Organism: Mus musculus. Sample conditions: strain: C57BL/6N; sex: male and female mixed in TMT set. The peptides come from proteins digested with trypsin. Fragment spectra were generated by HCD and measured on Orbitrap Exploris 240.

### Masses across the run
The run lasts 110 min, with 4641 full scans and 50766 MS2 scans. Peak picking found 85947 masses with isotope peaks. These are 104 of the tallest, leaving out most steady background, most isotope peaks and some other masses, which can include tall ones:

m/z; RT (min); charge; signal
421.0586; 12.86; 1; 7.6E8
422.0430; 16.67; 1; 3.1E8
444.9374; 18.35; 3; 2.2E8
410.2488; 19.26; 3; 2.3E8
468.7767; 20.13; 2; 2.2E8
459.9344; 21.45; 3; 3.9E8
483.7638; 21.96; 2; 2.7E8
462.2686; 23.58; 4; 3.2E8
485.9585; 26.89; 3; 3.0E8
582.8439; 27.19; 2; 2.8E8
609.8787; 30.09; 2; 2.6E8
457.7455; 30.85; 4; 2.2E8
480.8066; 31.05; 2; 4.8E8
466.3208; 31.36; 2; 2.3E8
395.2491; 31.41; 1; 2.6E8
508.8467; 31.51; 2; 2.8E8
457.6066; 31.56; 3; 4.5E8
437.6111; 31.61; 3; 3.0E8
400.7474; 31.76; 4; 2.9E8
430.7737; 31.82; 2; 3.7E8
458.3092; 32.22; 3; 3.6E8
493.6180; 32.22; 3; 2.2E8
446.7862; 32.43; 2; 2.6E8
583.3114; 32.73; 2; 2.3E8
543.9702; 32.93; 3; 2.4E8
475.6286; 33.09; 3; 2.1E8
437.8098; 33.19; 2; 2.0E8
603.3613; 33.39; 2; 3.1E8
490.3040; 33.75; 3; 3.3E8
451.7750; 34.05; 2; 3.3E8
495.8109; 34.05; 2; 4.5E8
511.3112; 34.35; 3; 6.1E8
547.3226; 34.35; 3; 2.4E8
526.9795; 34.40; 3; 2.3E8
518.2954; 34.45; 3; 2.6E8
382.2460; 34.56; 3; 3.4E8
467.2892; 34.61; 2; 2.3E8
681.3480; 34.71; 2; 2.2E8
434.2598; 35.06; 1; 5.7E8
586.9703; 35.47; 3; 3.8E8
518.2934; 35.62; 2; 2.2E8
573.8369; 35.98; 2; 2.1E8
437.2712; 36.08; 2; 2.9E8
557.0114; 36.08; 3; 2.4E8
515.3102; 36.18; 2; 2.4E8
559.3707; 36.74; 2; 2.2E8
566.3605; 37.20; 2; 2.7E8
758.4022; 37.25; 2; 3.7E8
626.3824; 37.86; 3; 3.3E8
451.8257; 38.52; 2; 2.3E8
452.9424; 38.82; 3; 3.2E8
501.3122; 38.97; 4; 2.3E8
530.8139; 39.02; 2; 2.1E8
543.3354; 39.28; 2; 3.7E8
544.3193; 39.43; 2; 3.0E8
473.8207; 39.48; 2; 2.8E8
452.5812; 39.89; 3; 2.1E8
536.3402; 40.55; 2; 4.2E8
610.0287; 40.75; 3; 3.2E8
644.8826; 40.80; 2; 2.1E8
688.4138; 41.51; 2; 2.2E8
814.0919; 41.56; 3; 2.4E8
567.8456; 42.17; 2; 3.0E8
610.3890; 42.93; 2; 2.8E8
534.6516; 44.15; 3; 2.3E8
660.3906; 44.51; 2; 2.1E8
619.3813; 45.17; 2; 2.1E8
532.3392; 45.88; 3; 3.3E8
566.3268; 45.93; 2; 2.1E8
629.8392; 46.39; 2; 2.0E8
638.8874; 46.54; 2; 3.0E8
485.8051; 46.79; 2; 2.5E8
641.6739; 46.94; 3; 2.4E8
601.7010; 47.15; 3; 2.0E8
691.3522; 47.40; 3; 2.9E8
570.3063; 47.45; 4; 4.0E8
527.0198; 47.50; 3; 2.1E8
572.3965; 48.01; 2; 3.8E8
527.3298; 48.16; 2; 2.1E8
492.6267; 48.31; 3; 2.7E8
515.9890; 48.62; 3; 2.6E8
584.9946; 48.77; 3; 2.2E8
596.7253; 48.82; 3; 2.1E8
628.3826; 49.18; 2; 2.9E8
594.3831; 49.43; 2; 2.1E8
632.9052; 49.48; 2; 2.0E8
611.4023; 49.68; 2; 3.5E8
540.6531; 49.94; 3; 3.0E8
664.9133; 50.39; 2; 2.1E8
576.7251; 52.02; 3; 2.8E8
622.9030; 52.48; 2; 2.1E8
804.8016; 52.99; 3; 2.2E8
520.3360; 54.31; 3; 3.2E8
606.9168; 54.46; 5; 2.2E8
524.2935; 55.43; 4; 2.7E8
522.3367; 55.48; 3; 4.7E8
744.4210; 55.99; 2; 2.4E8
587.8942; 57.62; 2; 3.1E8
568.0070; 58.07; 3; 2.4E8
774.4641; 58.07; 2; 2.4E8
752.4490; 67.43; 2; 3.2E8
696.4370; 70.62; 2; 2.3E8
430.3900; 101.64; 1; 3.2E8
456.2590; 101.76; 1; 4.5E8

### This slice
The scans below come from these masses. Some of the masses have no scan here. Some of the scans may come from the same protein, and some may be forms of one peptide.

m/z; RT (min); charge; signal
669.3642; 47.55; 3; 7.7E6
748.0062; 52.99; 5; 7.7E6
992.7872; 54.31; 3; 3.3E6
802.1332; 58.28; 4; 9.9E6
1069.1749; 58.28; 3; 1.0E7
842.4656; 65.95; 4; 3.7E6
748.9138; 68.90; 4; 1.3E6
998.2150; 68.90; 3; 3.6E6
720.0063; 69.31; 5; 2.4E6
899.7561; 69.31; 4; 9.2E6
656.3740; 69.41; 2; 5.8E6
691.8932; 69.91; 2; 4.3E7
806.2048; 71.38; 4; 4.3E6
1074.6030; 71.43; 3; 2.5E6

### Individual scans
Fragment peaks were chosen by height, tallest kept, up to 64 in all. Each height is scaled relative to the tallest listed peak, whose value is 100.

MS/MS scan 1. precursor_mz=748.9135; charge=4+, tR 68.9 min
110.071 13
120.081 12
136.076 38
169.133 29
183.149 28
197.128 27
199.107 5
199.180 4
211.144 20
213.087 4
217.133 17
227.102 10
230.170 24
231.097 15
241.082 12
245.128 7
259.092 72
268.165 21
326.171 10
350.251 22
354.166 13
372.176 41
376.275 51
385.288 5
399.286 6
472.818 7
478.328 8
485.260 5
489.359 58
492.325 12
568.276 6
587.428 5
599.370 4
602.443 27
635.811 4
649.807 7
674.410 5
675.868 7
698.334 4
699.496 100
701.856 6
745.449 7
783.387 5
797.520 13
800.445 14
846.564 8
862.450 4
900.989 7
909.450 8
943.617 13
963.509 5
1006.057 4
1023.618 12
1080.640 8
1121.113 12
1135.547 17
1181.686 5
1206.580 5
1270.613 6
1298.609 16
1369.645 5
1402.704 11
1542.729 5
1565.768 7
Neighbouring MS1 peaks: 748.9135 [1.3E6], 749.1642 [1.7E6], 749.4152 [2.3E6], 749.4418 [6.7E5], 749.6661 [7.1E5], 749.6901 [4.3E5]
Annotated peaks: y(1)+ (376.275) | y(2)+ (489.359) | y(3)+ (602.443) | y(4)+ (699.496) | y(4)++ (350.251) | y(5)+ (846.564) | y(6)+ (943.617) | y(15)++ (1121.113) | b(2)+ (259.092) | b(3)+ (372.176) | b(4)+ (485.260) | b(2)-H2O+ (241.082) | b(3)-H2O+ (354.166) | a(2)+ (231.097) | int PV-CO (169.133) | int IP-CO (183.149) | int PV (197.128) | int PE-CO (199.107) | int IP (211.144) | int PF-CO (217.133) | int PE (227.102) | int PF (245.128) | int PVA (268.165) | int PEYDK(tmt) (862.450) | Imm-F (120.081) | Imm-Y (136.076) | intact tag (230.170)
Best match: EEIIPVAPEYDK(tmt)SGEYPFPLIK(tmt)
Probability correct: 0.90
Protein: Medium-chain specific acyl-CoA dehydrogenase, mitochondrial (Acadm, P45952)

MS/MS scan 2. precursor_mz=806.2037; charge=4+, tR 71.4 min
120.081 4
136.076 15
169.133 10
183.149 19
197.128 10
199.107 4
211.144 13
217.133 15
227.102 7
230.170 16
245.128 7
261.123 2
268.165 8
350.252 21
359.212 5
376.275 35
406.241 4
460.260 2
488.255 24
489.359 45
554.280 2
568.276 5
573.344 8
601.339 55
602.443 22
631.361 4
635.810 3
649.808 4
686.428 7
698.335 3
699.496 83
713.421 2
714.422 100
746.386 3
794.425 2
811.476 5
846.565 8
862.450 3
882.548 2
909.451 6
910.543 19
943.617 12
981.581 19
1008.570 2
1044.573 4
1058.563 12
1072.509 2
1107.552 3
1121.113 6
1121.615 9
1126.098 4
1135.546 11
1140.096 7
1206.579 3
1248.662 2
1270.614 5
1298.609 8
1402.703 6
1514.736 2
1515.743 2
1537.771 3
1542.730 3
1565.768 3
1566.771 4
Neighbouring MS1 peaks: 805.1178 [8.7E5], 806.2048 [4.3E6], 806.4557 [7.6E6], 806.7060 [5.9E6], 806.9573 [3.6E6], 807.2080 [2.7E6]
Against scan 1, the neutral mass is about 229.16 Da heavier. Recurring here: that scan's y(1)+, y(2)+, y(3)+, y(4)+, y(4)++, y(5)+, y(6)+ and y(15)++. Moved by the same mass: scan 1's b(2)+ to 488.255, b(3)+ to 601.339, b(4)+ to 714.422.
Annotated peaks: y(1)+ (376.275) | y(2)+ (489.359) | y(3)+ (602.443) | y(4)+ (699.496) | y(4)++ (350.252) | y(5)+ (846.565) | y(6)+ (943.617) | y(15)++ (1121.113) | b(1)+ (359.212) | b(2)+ (488.255) | b(3)+ (601.339) | b(4)+ (714.422) | b(5)+ (811.476) | b(6)+ (910.543) | b(7)+ (981.581) | b(15)++ (1058.563) | b(16)++ (1140.096) | a(2)+ (460.260) | a(3)+ (573.344) | a(4)+ (686.428) | a(6)+ (882.548) | int PV-CO (169.133) | int IP-CO (183.149) | int PV (197.128) | int PE-CO (199.107) | int IP (211.144) | int PF-CO (217.133) | int PE (227.102) | int PF (245.128) | int YP (261.123) | int PVA (268.165) | int K(tmt)SGE (631.361) | int PEYDK(tmt) (862.450) | Imm-F (120.081) | Imm-Y (136.076) | intact tag (230.170) | y(15)++ M+1 (1121.615)
Best match: (tmt)-EEIIPVAPEYDK(tmt)SGEYPFPLIK(tmt)
Probability correct: 0.99
Protein: Medium-chain specific acyl-CoA dehydrogenase, mitochondrial (Acadm, P45952)

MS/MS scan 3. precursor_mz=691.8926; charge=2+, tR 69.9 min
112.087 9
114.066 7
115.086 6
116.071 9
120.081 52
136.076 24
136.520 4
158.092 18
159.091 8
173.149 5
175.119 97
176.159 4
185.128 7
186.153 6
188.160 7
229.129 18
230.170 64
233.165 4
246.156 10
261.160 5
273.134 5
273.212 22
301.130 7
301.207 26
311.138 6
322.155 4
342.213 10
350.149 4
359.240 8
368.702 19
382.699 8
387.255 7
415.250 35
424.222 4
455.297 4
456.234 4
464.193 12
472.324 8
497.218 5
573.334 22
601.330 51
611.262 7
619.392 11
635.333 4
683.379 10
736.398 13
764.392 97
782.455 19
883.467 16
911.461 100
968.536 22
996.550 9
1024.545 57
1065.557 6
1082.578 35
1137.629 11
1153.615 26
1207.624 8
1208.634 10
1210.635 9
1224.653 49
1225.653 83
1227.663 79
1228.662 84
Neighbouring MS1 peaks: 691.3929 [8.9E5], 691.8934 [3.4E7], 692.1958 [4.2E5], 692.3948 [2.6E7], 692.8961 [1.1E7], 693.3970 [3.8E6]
Annotated peaks: y(1)+ (175.119) | y(2)+ (246.156) | y(3)+ (359.240) | y(4)+ (472.324) | y(5)+ (619.392) | y(6)+ (782.455) | y(7)+ (968.536) | y(8)+ (1082.578) | b(1)+ (301.207) | b(2)+ (415.250) | b(3)+ (601.330) | b(4)+ (764.392) | b(5)+ (911.461) | b(6)+ (1024.545) | b(7)+ (1137.629) | y(1)-NH3+ (158.092) | y(2)-NH3+ (229.129) | y(3)-NH3+ (342.213) | y(4)-NH3+ (455.297) | y(8)-NH3+ (1065.557) | a(1)+ (273.212) | a(2)+ (387.255) | a(3)+ (573.334) | a(4)+ (736.398) | a(5)+ (883.467) | a(6)+ (996.550) | prec-NH3++ (683.379) | int LA (185.128) | int FL-CO (233.165) | int FL (261.160) | int NW-CO (273.134) | int NW (301.130) | int YF (311.138) | int WY-CO (322.155) | int WY (350.149) | int YFL (424.222) | int NWY (464.193) | int WYF (497.218) | int NWYF (611.262) | Imm-R-NH3 (112.087) | Imm-F (120.081) | Imm-Y (136.076) | Imm-W (159.091) | intact tag (230.170)
Best match: (tmt)-ANWYFLLAR
Probability correct: 0.99
Protein: Medium-chain specific acyl-CoA dehydrogenase, mitochondrial (Acadm, P45952)

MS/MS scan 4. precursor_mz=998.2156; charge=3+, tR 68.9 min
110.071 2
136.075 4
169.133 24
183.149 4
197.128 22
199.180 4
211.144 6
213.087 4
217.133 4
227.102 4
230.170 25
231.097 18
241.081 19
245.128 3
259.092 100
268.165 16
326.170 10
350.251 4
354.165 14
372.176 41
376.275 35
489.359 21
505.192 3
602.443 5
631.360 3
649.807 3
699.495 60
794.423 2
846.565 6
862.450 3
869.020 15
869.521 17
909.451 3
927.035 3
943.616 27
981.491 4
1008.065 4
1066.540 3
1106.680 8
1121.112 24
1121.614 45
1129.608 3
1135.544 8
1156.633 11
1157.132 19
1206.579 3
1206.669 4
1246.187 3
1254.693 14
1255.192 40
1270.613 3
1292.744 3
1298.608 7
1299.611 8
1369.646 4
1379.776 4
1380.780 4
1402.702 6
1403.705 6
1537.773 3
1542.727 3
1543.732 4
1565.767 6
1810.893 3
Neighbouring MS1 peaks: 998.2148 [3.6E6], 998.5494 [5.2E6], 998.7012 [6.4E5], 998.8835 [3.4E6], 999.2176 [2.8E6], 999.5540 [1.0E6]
Same neutral mass as scan 1, in a different charge state and at about the same time. Shared peaks include that scan's y(1)+, y(2)+, y(3)+, y(4)+, y(4)++, y(5)+, y(6)+ and y(15)++.
Annotated peaks: y(1)+ (376.275) | y(2)+ (489.359) | y(3)+ (602.443) | y(4)+ (699.495) | y(4)++ (350.251) | y(5)+ (846.565) | y(6)+ (943.616) | y(7)+ (1106.680) | y(9)+ (1292.744) | y(10)+ (1379.776) | y(11)++ (869.020) | y(13)++ (1008.065) | y(15)++ (1121.112) | y(16)++ (1156.633) | y(18)++ (1254.693) | b(2)+ (259.092) | b(3)+ (372.176) | y(18)-NH3++ (1246.187) | b(2)-H2O+ (241.081) | b(3)-H2O+ (354.165) | a(2)+ (231.097) | int PV-CO (169.133) | int IP-CO (183.149) | int PV (197.128) | int IP (211.144) | int PF-CO (217.133) | int PE (227.102) | int PF (245.128) | int PVA (268.165) | int PEYD (505.192) | int K(tmt)SGE (631.360) | int PEYDK(tmt) (862.450) | Imm-Y (136.075) | intact tag (230.170) | y(11)++ M+1 (869.521) | y(15)++ M+1 (1121.614) | y(16)++ M+1 (1157.132) | y(18)++ M+1 (1255.192) | y(10)+ M+1 (1380.780)
Best match: EEIIPVAPEYDK(tmt)SGEYPFPLIK(tmt)
Probability correct: 0.99
Protein: Medium-chain specific acyl-CoA dehydrogenase, mitochondrial (Acadm, P45952)

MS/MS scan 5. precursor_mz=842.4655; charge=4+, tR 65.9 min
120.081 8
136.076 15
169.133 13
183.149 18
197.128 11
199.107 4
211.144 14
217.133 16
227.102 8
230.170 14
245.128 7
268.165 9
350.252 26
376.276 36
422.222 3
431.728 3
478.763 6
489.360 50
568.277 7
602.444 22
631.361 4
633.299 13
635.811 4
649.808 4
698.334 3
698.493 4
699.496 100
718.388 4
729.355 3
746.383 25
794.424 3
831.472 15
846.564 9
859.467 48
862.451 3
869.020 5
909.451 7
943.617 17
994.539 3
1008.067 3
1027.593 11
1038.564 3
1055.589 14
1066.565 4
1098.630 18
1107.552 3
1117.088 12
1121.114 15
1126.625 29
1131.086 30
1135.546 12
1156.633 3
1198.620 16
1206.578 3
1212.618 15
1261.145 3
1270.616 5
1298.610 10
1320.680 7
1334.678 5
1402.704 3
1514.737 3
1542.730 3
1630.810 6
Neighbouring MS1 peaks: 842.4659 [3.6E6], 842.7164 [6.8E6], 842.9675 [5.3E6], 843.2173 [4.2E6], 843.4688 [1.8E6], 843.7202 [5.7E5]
Compared with scan 2, this peptide measures about 145.05 Da heavier. Recurring here: scan 2's y(1)+, y(2)+, y(3)+, y(4)+, y(4)++, y(5)+, y(6)+ and y(15)++. Moved by the same mass: that scan's b(2)+ to 633.299 (b(5)+ here), b(3)+ to 746.383 (b(6)+ here), b(4)+ to 859.467 (b(7)+ here), b(6)+ to 1055.589 (b(9)+ here), b(7)+ to 1126.625 (b(10)+ here).
Annotated peaks: y(1)+ (376.276) | y(2)+ (489.360) | y(3)+ (602.444) | y(4)+ (699.496) | y(4)++ (350.252) | y(5)+ (846.564) | y(6)+ (943.617) | y(11)++ (869.020) | y(13)++ (1008.067) | y(15)++ (1121.114) | y(16)++ (1156.633) | b(5)+ (633.299) | b(6)+ (746.383) | b(7)+ (859.467) | b(8)++ (478.763) | b(9)+ (1055.589) | b(10)+ (1126.625) | b(14)+ (1630.810) | b(15)++ (994.539) | b(17)++ (1066.565) | b(18)++ (1131.086) | b(19)++ (1212.618) | b(20)++ (1261.145) | b(21)++ (1334.678) | b(6)-NH3+ (729.355) | b(9)-NH3+ (1038.564) | a(6)+ (718.388) | a(7)+ (831.472) | a(9)+ (1027.593) | a(10)+ (1098.630) | int PV-CO (169.133) | int IP-CO (183.149) | int PV (197.128) | int PE-CO (199.107) | int IP (211.144) | int PF-CO (217.133) | int PE (227.102) | int PF (245.128) | int PVA (268.165) | int K(tmt)SGE (631.361) | int PEYDK(tmt) (862.451) | Imm-F (120.081) | Imm-Y (136.076) | intact tag (230.170)
Best match: FAREEIIPVAPEYDK(tmt)SGEYPFPLIK(tmt)
Probability correct: 0.99
Protein: Medium-chain specific acyl-CoA dehydrogenase, mitochondrial (Acadm, P45952)

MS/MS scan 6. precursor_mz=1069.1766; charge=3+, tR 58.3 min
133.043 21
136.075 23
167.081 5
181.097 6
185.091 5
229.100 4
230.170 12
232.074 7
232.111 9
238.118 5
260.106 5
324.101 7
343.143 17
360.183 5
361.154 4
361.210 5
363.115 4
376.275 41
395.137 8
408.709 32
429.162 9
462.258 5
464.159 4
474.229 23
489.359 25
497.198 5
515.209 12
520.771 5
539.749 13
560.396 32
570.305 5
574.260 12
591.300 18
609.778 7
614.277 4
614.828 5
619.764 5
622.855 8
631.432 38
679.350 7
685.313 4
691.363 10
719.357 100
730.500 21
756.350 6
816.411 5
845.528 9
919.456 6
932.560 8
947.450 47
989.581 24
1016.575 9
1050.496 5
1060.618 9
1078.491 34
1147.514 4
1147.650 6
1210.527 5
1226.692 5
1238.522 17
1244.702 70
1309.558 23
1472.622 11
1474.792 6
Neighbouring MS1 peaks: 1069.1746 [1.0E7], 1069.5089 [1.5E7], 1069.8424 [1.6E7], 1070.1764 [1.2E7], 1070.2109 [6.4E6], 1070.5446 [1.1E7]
Annotated peaks: y(1)+ (376.275) | y(2)+ (489.359) | y(3)+ (560.396) | y(4)+ (631.432) | y(5)+ (730.500) | y(6)+ (845.528) | y(7)+ (932.560) | y(8)+ (989.581) | y(9)+ (1060.618) | y(10)+ (1147.650) | y(11)+ (1244.702) | y(11)++ (622.855) | y(13)+ (1474.792) | b(1)+ (361.210) | b(2)+ (462.258) | b(3)+ (591.300) | b(4)+ (719.357) | b(5)+ (816.411) | b(6)+ (947.450) | b(7)+ (1078.491) | b(8)+ (1238.522) | b(9)+ (1309.558) | b(10)+ (1472.622) | y(11)-H2O+ (1226.692) | a(4)+ (691.363) | a(6)+ (919.456) | a(7)+ (1050.496) | a(8)+ (1210.527) | int PS-H2O (167.081) | int PS (185.091) | int PM (229.100) | int C(cam)A (232.074) | int C(cam)V-CO (232.111) | int C(cam)V (260.106) | int YC(cam) (324.101) | int C(cam)VT-H2O (343.143) | int C(cam)VT (361.154) | int MC(cam)A (363.115) | int C(cam)AY (395.137) | int PSAGSD (515.209) | Imm-C(cam) (133.043) | Imm-Y (136.075) | intact tag (230.170)
Best match: (tmt)-MTEQPMMC(cam)AYC(cam)VTEPSAGSDVAAIK(tmt)
Probability correct: 0.99
Protein: Medium-chain specific acyl-CoA dehydrogenase, mitochondrial (Acadm, P45952)

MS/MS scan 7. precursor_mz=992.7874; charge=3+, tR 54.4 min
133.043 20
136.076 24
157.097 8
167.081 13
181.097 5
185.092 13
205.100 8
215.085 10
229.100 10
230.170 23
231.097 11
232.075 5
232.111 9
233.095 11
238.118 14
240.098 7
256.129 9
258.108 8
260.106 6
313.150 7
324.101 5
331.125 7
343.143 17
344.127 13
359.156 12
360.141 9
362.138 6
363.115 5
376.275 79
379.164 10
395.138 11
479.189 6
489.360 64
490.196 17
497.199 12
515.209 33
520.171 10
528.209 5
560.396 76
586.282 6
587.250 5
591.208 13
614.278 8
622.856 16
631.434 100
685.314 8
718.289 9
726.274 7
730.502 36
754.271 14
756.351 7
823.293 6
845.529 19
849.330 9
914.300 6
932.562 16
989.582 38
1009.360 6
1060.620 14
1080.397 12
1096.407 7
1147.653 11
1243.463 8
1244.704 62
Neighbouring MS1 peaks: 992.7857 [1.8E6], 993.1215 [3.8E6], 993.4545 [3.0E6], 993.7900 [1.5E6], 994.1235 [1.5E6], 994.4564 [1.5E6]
Against scan 6, the neutral mass is about 229.17 Da lighter. Recurring here: scan 6's y(5)+, y(6)+, y(7)+, y(8)+, y(9)+, y(10)+, y(11)+ and y(11)++. Shifted by that mass: that scan's b(2)+ to 233.095, b(3)+ to 362.138, b(4)+ to 490.196, b(5)+ to 587.250, b(6)+ to 718.289.
Annotated peaks: y(1)+ (376.275) | y(2)+ (489.360) | y(3)+ (560.396) | y(4)+ (631.434) | y(5)+ (730.502) | y(6)+ (845.529) | y(7)+ (932.562) | y(8)+ (989.582) | y(9)+ (1060.620) | y(10)+ (1147.653) | y(11)+ (1244.704) | y(11)++ (622.856) | b(2)+ (233.095) | b(3)+ (362.138) | b(4)+ (490.196) | b(5)+ (587.250) | b(6)+ (718.289) | b(7)+ (849.330) | b(8)+ (1009.360) | b(9)+ (1080.397) | b(10)+ (1243.463) | b(2)-H2O+ (215.085) | b(3)-H2O+ (344.127) | a(2)+ (205.100) | int PS-CO (157.097) | int PS-H2O (167.081) | int PS (185.092) | int PM (229.100) | int TE (231.097) | int C(cam)A (232.075) | int C(cam)V-CO (232.111) | int PSA-H2O (238.118) | int EQ-H2O (240.098) | int PSA (256.129) | int EQ (258.108) | int C(cam)V (260.106) | int PSAG (313.150) | int YC(cam) (324.101) | int AGSD (331.125) | int TEQ (359.156) | int PMM (360.141) | int MC(cam)A (363.115) | int C(cam)AY (395.138) | int PSAGSD (515.209) | int PMMC(cam) (520.171) | int PMMC(cam)A (591.208) | int PMMC(cam)AY (754.271) | Imm-C(cam) (133.043) | Imm-Y (136.076) | intact tag (230.170)
Best match: MTEQPMMC(cam)AYC(cam)VTEPSAGSDVAAIK(tmt)
Probability correct: 0.99
Protein: Medium-chain specific acyl-CoA dehydrogenase, mitochondrial (Acadm, P45952)

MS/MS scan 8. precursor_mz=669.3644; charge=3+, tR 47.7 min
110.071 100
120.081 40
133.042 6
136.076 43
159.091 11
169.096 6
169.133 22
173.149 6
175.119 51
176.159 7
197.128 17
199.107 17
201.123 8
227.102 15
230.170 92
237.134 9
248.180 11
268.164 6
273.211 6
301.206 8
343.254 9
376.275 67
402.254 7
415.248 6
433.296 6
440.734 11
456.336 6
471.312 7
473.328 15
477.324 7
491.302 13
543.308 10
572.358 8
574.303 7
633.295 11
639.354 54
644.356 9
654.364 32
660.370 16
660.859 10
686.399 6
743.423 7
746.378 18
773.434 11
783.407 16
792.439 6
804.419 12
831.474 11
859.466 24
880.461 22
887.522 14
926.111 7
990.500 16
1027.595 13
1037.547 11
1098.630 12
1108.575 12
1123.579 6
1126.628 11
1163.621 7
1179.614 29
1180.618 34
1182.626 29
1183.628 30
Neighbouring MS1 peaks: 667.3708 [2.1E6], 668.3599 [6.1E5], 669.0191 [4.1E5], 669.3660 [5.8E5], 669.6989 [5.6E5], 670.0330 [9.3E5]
Against scan 5, the neutral mass is about 1360.76 Da lighter. Recurring here: that scan's b(5)+, b(6)+, b(7)+, b(10)+ and y(1)+. Shifted by that mass, divided by the ion's charge: scan 5's y(15)++ to 440.734 (y(5)++ here).
Annotated peaks: y(1)+ (376.275) | y(2)+ (491.302) | y(3)+ (654.364) | y(4)+ (783.407) | y(5)+ (880.461) | y(5)++ (440.734) | b(5)+ (633.295) | b(6)+ (746.378) | b(7)+ (859.466) | b(10)+ (1126.628) | a(7)+ (831.474) | a(10)+ (1098.630) | int PVA (268.164) | Imm-F (120.081) | Imm-Y (136.076) | intact tag (230.170)
Best match: FAREEIIPVAPEYDK(tmt)
Probability correct: 0.99
Protein: Medium-chain specific acyl-CoA dehydrogenase, mitochondrial (Acadm, P45952)

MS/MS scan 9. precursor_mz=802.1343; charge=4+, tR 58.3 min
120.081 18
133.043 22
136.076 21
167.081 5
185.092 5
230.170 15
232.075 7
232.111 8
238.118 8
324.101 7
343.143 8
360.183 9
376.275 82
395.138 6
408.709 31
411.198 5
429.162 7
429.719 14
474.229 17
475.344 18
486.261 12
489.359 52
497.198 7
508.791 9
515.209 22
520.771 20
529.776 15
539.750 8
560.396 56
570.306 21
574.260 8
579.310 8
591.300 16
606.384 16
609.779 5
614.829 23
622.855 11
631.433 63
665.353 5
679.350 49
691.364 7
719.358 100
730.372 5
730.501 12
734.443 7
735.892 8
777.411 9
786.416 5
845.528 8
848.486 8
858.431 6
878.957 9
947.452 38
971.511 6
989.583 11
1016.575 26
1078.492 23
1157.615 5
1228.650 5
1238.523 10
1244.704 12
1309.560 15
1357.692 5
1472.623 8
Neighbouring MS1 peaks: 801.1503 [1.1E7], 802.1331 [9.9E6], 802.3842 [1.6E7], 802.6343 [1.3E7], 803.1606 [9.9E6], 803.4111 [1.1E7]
Same neutral mass as scan 6, in a different charge state and at about the same time. The peaks in common include that scan's y(2)+, y(3)+, y(4)+, y(5)+, y(6)+, y(8)+, y(11)+ and y(11)++.
Annotated peaks: y(1)+ (376.275) | y(2)+ (489.359) | y(3)+ (560.396) | y(4)+ (631.433) | y(5)+ (730.501) | y(6)+ (845.528) | y(8)+ (989.583) | y(11)+ (1244.704) | y(11)++ (622.855) | b(3)+ (591.300) | b(4)+ (719.358) | b(6)+ (947.452) | b(7)+ (1078.492) | b(8)+ (1238.523) | b(9)+ (1309.560) | b(10)+ (1472.623) | a(4)+ (691.364) | int PS-H2O (167.081) | int PS (185.092) | int C(cam)A (232.075) | int YC(cam) (324.101) | int C(cam)AY (395.138) | int PSAGSD (515.209) | Imm-C(cam) (133.043) | Imm-Y (136.076) | intact tag (230.170)
Best match: (tmt)-MTEQPMMC(cam)AYC(cam)VTEPSAGSDVAAIK(tmt)
Probability correct: 0.99
Protein: Medium-chain specific acyl-CoA dehydrogenase, mitochondrial (Acadm, P45952)
Probably co-isolated: (tmt)-AYHEQLSVAEITNAC(cam)FEPANQMVK(tmt) [z=4] - y(2)+ (475.344) | y(3)+ (606.384) | b(4)+ (730.372) | y(4)+ (734.443) | y(5)+ (848.486) | b(5)+ (858.431) | b(6)+ (971.511) | y(7)+ (1016.575) | b(8)+ (1157.615) | b(9)+ (1228.650) | b(10)+ (1357.692)

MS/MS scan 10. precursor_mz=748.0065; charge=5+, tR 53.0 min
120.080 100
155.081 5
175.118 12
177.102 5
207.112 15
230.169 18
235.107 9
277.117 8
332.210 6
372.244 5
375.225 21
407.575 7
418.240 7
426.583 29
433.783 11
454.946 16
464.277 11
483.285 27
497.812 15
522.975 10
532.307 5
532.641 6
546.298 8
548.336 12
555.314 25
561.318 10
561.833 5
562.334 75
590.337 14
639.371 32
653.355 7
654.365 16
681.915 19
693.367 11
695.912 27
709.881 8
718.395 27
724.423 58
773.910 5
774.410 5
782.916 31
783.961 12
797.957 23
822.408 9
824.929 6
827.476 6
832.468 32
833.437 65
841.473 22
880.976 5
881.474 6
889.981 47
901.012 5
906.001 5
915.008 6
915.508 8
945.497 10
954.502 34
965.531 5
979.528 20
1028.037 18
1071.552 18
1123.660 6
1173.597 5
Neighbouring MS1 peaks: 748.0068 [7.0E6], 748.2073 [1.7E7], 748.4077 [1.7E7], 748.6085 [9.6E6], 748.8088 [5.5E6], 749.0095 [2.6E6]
Annotated peaks: y(1)+ (175.118) | y(4)+ (418.240) | y(5)+ (546.298) | y(6)+ (693.367) | y(7)+ (822.408) | y(8)++ (590.337) | y(9)++ (654.365) | y(10)++ (718.395) | y(11)++ (782.916) | y(12)++ (833.437) | y(13)++ (889.981) | y(14)++ (954.502) | y(15)++ (1028.037) | y(16)++ (1071.552) | y(18)++ (1173.597) | b(2)+ (372.244) | b(4)++ (433.783) | b(5)++ (497.812) | b(5)+++ (332.210) | b(6)+ (1123.660) | b(6)++ (562.334) | b(6)+++ (375.225) | b(7)+++ (407.575) | b(8)++ (639.371) | b(8)+++ (426.583) | b(9)++ (695.912) | b(9)+++ (464.277) | b(10)++ (724.423) | b(10)+++ (483.285) | b(11)++ (797.957) | b(11)+++ (532.307) | b(12)++ (841.473) | b(12)+++ (561.318) | b(13)++ (915.008) | b(14)++ (979.528) | b(14)+++ (653.355) | y(10)-NH3++ (709.881) | y(11)-H2O++ (773.910) | y(11)-NH3++ (774.410) | y(12)-NH3++ (824.929) | y(13)-H2O++ (880.976) | y(13)-NH3++ (881.474) | y(14)-H2O++ (945.497) | b(12)-H2O++ (832.468) | b(13)-H2O++ (906.001) | int PG (155.081) | int FS-CO (207.112) | int FS (235.107) | int FE (277.117) | Imm-F (120.080) | intact tag (230.169) | b(11)+++ M+1 (532.641) | b(13)++ M+1 (915.508)
Best match: (tmt)-AAHK(tmt)QEPGLGFSFELTEQQK(tmt)EFQATAR
Probability correct: 0.99
Protein: Medium-chain specific acyl-CoA dehydrogenase, mitochondrial (Acadm, P45952)

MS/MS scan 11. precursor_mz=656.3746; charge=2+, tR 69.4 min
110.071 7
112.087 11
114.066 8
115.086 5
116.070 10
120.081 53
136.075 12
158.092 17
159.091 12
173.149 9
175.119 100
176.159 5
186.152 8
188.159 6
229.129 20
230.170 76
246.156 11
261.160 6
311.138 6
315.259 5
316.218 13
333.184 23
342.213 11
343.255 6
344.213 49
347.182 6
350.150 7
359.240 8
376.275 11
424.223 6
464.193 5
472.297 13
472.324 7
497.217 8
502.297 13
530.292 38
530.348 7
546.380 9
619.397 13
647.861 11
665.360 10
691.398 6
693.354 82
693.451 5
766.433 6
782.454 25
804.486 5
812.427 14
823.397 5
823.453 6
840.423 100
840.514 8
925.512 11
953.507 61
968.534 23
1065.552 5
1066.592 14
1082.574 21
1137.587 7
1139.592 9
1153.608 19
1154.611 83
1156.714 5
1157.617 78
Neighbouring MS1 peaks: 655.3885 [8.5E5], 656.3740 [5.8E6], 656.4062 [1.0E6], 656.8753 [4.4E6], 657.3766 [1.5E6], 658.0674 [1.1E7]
Against scan 3, this peptide measures about 71.04 Da lighter. Recurring here: that scan's y(1)+, y(2)+, y(3)+, y(4)+, y(5)+, y(6)+ and y(7)+. Shifted by that mass: scan 3's b(2)+ to 344.213 (b(1)+ here), b(3)+ to 530.292 (b(2)+ here), b(4)+ to 693.354 (b(3)+ here), b(5)+ to 840.423 (b(4)+ here), b(6)+ to 953.507 (b(5)+ here).
Annotated peaks: y(1)+ (175.119) | y(2)+ (246.156) | y(3)+ (359.240) | y(4)+ (472.324) | y(5)+ (619.397) | y(6)+ (782.454) | y(7)+ (968.534) | b(1)+ (344.213) | b(2)+ (530.292) | b(3)+ (693.354) | b(4)+ (840.423) | b(5)+ (953.507) | b(6)+ (1066.592) | y(1)-NH3+ (158.092) | y(2)-NH3+ (229.129) | y(3)-NH3+ (342.213) | b(4)-NH3+ (823.397) | a(1)+ (316.218) | a(2)+ (502.297) | a(3)+ (665.360) | a(4)+ (812.427) | a(5)+ (925.512) | prec-NH3++ (647.861) | int FL (261.160) | int YF (311.138) | int WY (350.150) | int YFL (424.223) | int WYF (497.217) | Imm-R-NH3 (112.087) | Imm-F (120.081) | Imm-Y (136.075) | Imm-W (159.091) | intact tag (230.170)
Best match: (tmt)-NWYFLLAR
Probability correct: 0.99
Protein: Medium-chain specific acyl-CoA dehydrogenase, mitochondrial (Acadm, P45952)

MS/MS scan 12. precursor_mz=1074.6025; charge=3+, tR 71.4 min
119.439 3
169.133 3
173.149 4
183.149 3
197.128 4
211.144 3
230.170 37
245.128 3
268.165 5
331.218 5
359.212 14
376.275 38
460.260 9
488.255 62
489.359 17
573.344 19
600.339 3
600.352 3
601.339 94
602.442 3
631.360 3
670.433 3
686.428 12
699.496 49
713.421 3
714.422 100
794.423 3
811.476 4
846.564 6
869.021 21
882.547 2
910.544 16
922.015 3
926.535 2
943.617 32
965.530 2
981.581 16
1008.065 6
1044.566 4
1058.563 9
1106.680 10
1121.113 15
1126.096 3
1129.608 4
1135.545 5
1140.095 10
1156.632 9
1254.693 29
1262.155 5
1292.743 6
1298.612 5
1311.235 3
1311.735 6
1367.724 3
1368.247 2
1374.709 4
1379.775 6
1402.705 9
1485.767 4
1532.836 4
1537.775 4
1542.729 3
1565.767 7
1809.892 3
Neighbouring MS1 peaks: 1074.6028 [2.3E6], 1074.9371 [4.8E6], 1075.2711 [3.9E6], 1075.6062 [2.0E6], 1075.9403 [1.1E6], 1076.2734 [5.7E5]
The same neutral mass as scan 2, at another charge and at about the same time. The peaks in common include scan 2's b(16)++, y(1)+, y(2)+, y(3)+, y(4)+, y(5)+, y(6)+ and y(15)++.
Annotated peaks: y(1)+ (376.275) | y(2)+ (489.359) | y(3)+ (602.442) | y(4)+ (699.496) | y(5)+ (846.564) | y(6)+ (943.617) | y(7)+ (1106.680) | y(9)+ (1292.743) | y(10)+ (1379.775) | y(11)++ (869.021) | y(12)++ (926.535) | y(13)++ (1008.065) | y(15)++ (1121.113) | y(16)++ (1156.632) | y(18)++ (1254.693) | y(19)++ (1311.235) | b(1)+ (359.212) | b(2)+ (488.255) | b(3)+ (601.339) | b(4)+ (714.422) | b(5)+ (811.476) | b(6)+ (910.544) | b(7)+ (981.581) | b(11)+ (1485.767) | b(12)++ (922.015) | b(13)++ (965.530) | b(15)++ (1058.563) | b(16)++ (1140.095) | b(18)++ (1262.155) | a(1)+ (331.218) | a(2)+ (460.260) | a(3)+ (573.344) | a(4)+ (686.428) | a(6)+ (882.547) | int PV-CO (169.133) | int IP-CO (183.149) | int PV (197.128) | int IP (211.144) | int PF (245.128) | int PVA (268.165) | int K(tmt)SGE (631.360) | intact tag (230.170) | y(19)++ M+1 (1311.735)
Best match: (tmt)-EEIIPVAPEYDK(tmt)SGEYPFPLIK(tmt)
Probability correct: 0.99
Protein: Medium-chain specific acyl-CoA dehydrogenase, mitochondrial (Acadm, P45952)

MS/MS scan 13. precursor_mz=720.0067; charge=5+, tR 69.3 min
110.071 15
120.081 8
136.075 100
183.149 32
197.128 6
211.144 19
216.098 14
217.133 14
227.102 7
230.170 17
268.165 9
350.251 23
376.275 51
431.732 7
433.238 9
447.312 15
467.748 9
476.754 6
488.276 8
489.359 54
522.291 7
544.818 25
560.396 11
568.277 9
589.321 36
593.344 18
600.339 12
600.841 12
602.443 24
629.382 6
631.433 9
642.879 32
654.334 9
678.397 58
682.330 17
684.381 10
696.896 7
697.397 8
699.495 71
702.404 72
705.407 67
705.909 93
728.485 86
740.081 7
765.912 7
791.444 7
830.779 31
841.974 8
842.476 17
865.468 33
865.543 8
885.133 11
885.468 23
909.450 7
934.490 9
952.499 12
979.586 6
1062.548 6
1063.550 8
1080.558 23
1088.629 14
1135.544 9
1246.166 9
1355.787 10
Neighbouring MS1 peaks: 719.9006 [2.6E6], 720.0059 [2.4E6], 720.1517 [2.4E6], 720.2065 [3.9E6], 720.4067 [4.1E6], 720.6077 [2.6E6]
Compared with scan 5, this peptide measures about 229.16 Da heavier. The peaks in common include that scan's y(1)+, y(2)+, y(3)+, y(4)+ and y(4)++. Shifted by that mass, divided by the ion's charge: scan 5's b(7)+ to 1088.629, b(8)++ to 593.344, b(10)+ to 1355.787.
Annotated peaks: y(1)+ (376.275) | y(2)+ (489.359) | y(3)+ (602.443) | y(4)+ (699.495) | y(4)++ (350.251) | b(5)++ (431.732) | b(6)++ (488.276) | b(7)+ (1088.629) | b(7)++ (544.818) | b(8)++ (593.344) | b(9)++ (642.879) | b(10)+ (1355.787) | b(10)++ (678.397) | b(12)++ (791.444) | b(18)+++ (830.779) | b(19)+++ (885.133) | int IP-CO (183.149) | int PV (197.128) | int IP (211.144) | int PE (227.102) | int PVA (268.165) | Imm-F (120.081) | Imm-Y (136.075) | intact tag (230.170) | b(19)+++ M+1 (885.468)
Best match: (tmt)-FAREEIIPVAPEYDK(tmt)SGEYPFPLIK(tmt)
Probability correct: 0.99
Protein: Medium-chain specific acyl-CoA dehydrogenase, mitochondrial (Acadm, P45952)
Probably co-isolated: (tmt)-MLDLYSQISSVPIGYNHPALAK(tmt) [z=4] - y(2)+ (447.312) | y(3)+ (560.396) | b(3)+ (589.321) | y(4)+ (631.433) | b(4)+ (702.404) | y(5)+ (728.485) | b(5)+ (865.468) | y(6)+ (865.543) | b(6)+ (952.499) | y(7)+ (979.586) | b(7)+ (1080.558)

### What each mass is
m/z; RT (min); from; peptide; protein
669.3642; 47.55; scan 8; FAREEIIPVAPEYDK(tmt); Acadm
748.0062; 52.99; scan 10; (tmt)-AAHK(tmt)QEPGLGFSFELTEQQK(tmt)EFQATAR; Acadm
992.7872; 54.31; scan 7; MTEQPMMC(cam)AYC(cam)VTEPSAGSDVAAIK(tmt); Acadm
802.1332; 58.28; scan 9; (tmt)-MTEQPMMC(cam)AYC(cam)VTEPSAGSDVAAIK(tmt); Acadm
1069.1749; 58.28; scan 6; (tmt)-MTEQPMMC(cam)AYC(cam)VTEPSAGSDVAAIK(tmt); Acadm
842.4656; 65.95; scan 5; FAREEIIPVAPEYDK(tmt)SGEYPFPLIK(tmt); Acadm
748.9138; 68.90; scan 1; EEIIPVAPEYDK(tmt)SGEYPFPLIK(tmt); Acadm
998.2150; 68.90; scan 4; EEIIPVAPEYDK(tmt)SGEYPFPLIK(tmt); Acadm
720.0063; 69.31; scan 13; (tmt)-FAREEIIPVAPEYDK(tmt)SGEYPFPLIK(tmt); Acadm
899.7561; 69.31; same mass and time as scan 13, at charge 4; (tmt)-FAREEIIPVAPEYDK(tmt)SGEYPFPLIK(tmt); Acadm
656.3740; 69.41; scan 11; (tmt)-NWYFLLAR; Acadm
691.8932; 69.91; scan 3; (tmt)-ANWYFLLAR; Acadm
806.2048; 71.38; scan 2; (tmt)-EEIIPVAPEYDK(tmt)SGEYPFPLIK(tmt); Acadm
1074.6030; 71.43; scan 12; (tmt)-EEIIPVAPEYDK(tmt)SGEYPFPLIK(tmt); Acadm

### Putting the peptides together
- Scans 1, 2, 3, 4, 5, 6, 7, 8, 9, 10, 11, 12 and 13: 7 peptides of Medium-chain specific acyl-CoA dehydrogenase, mitochondrial (Acadm, P45952). These scans cover residues 27-53, 55-79, 149-173 and 198-206 of its 421 residues.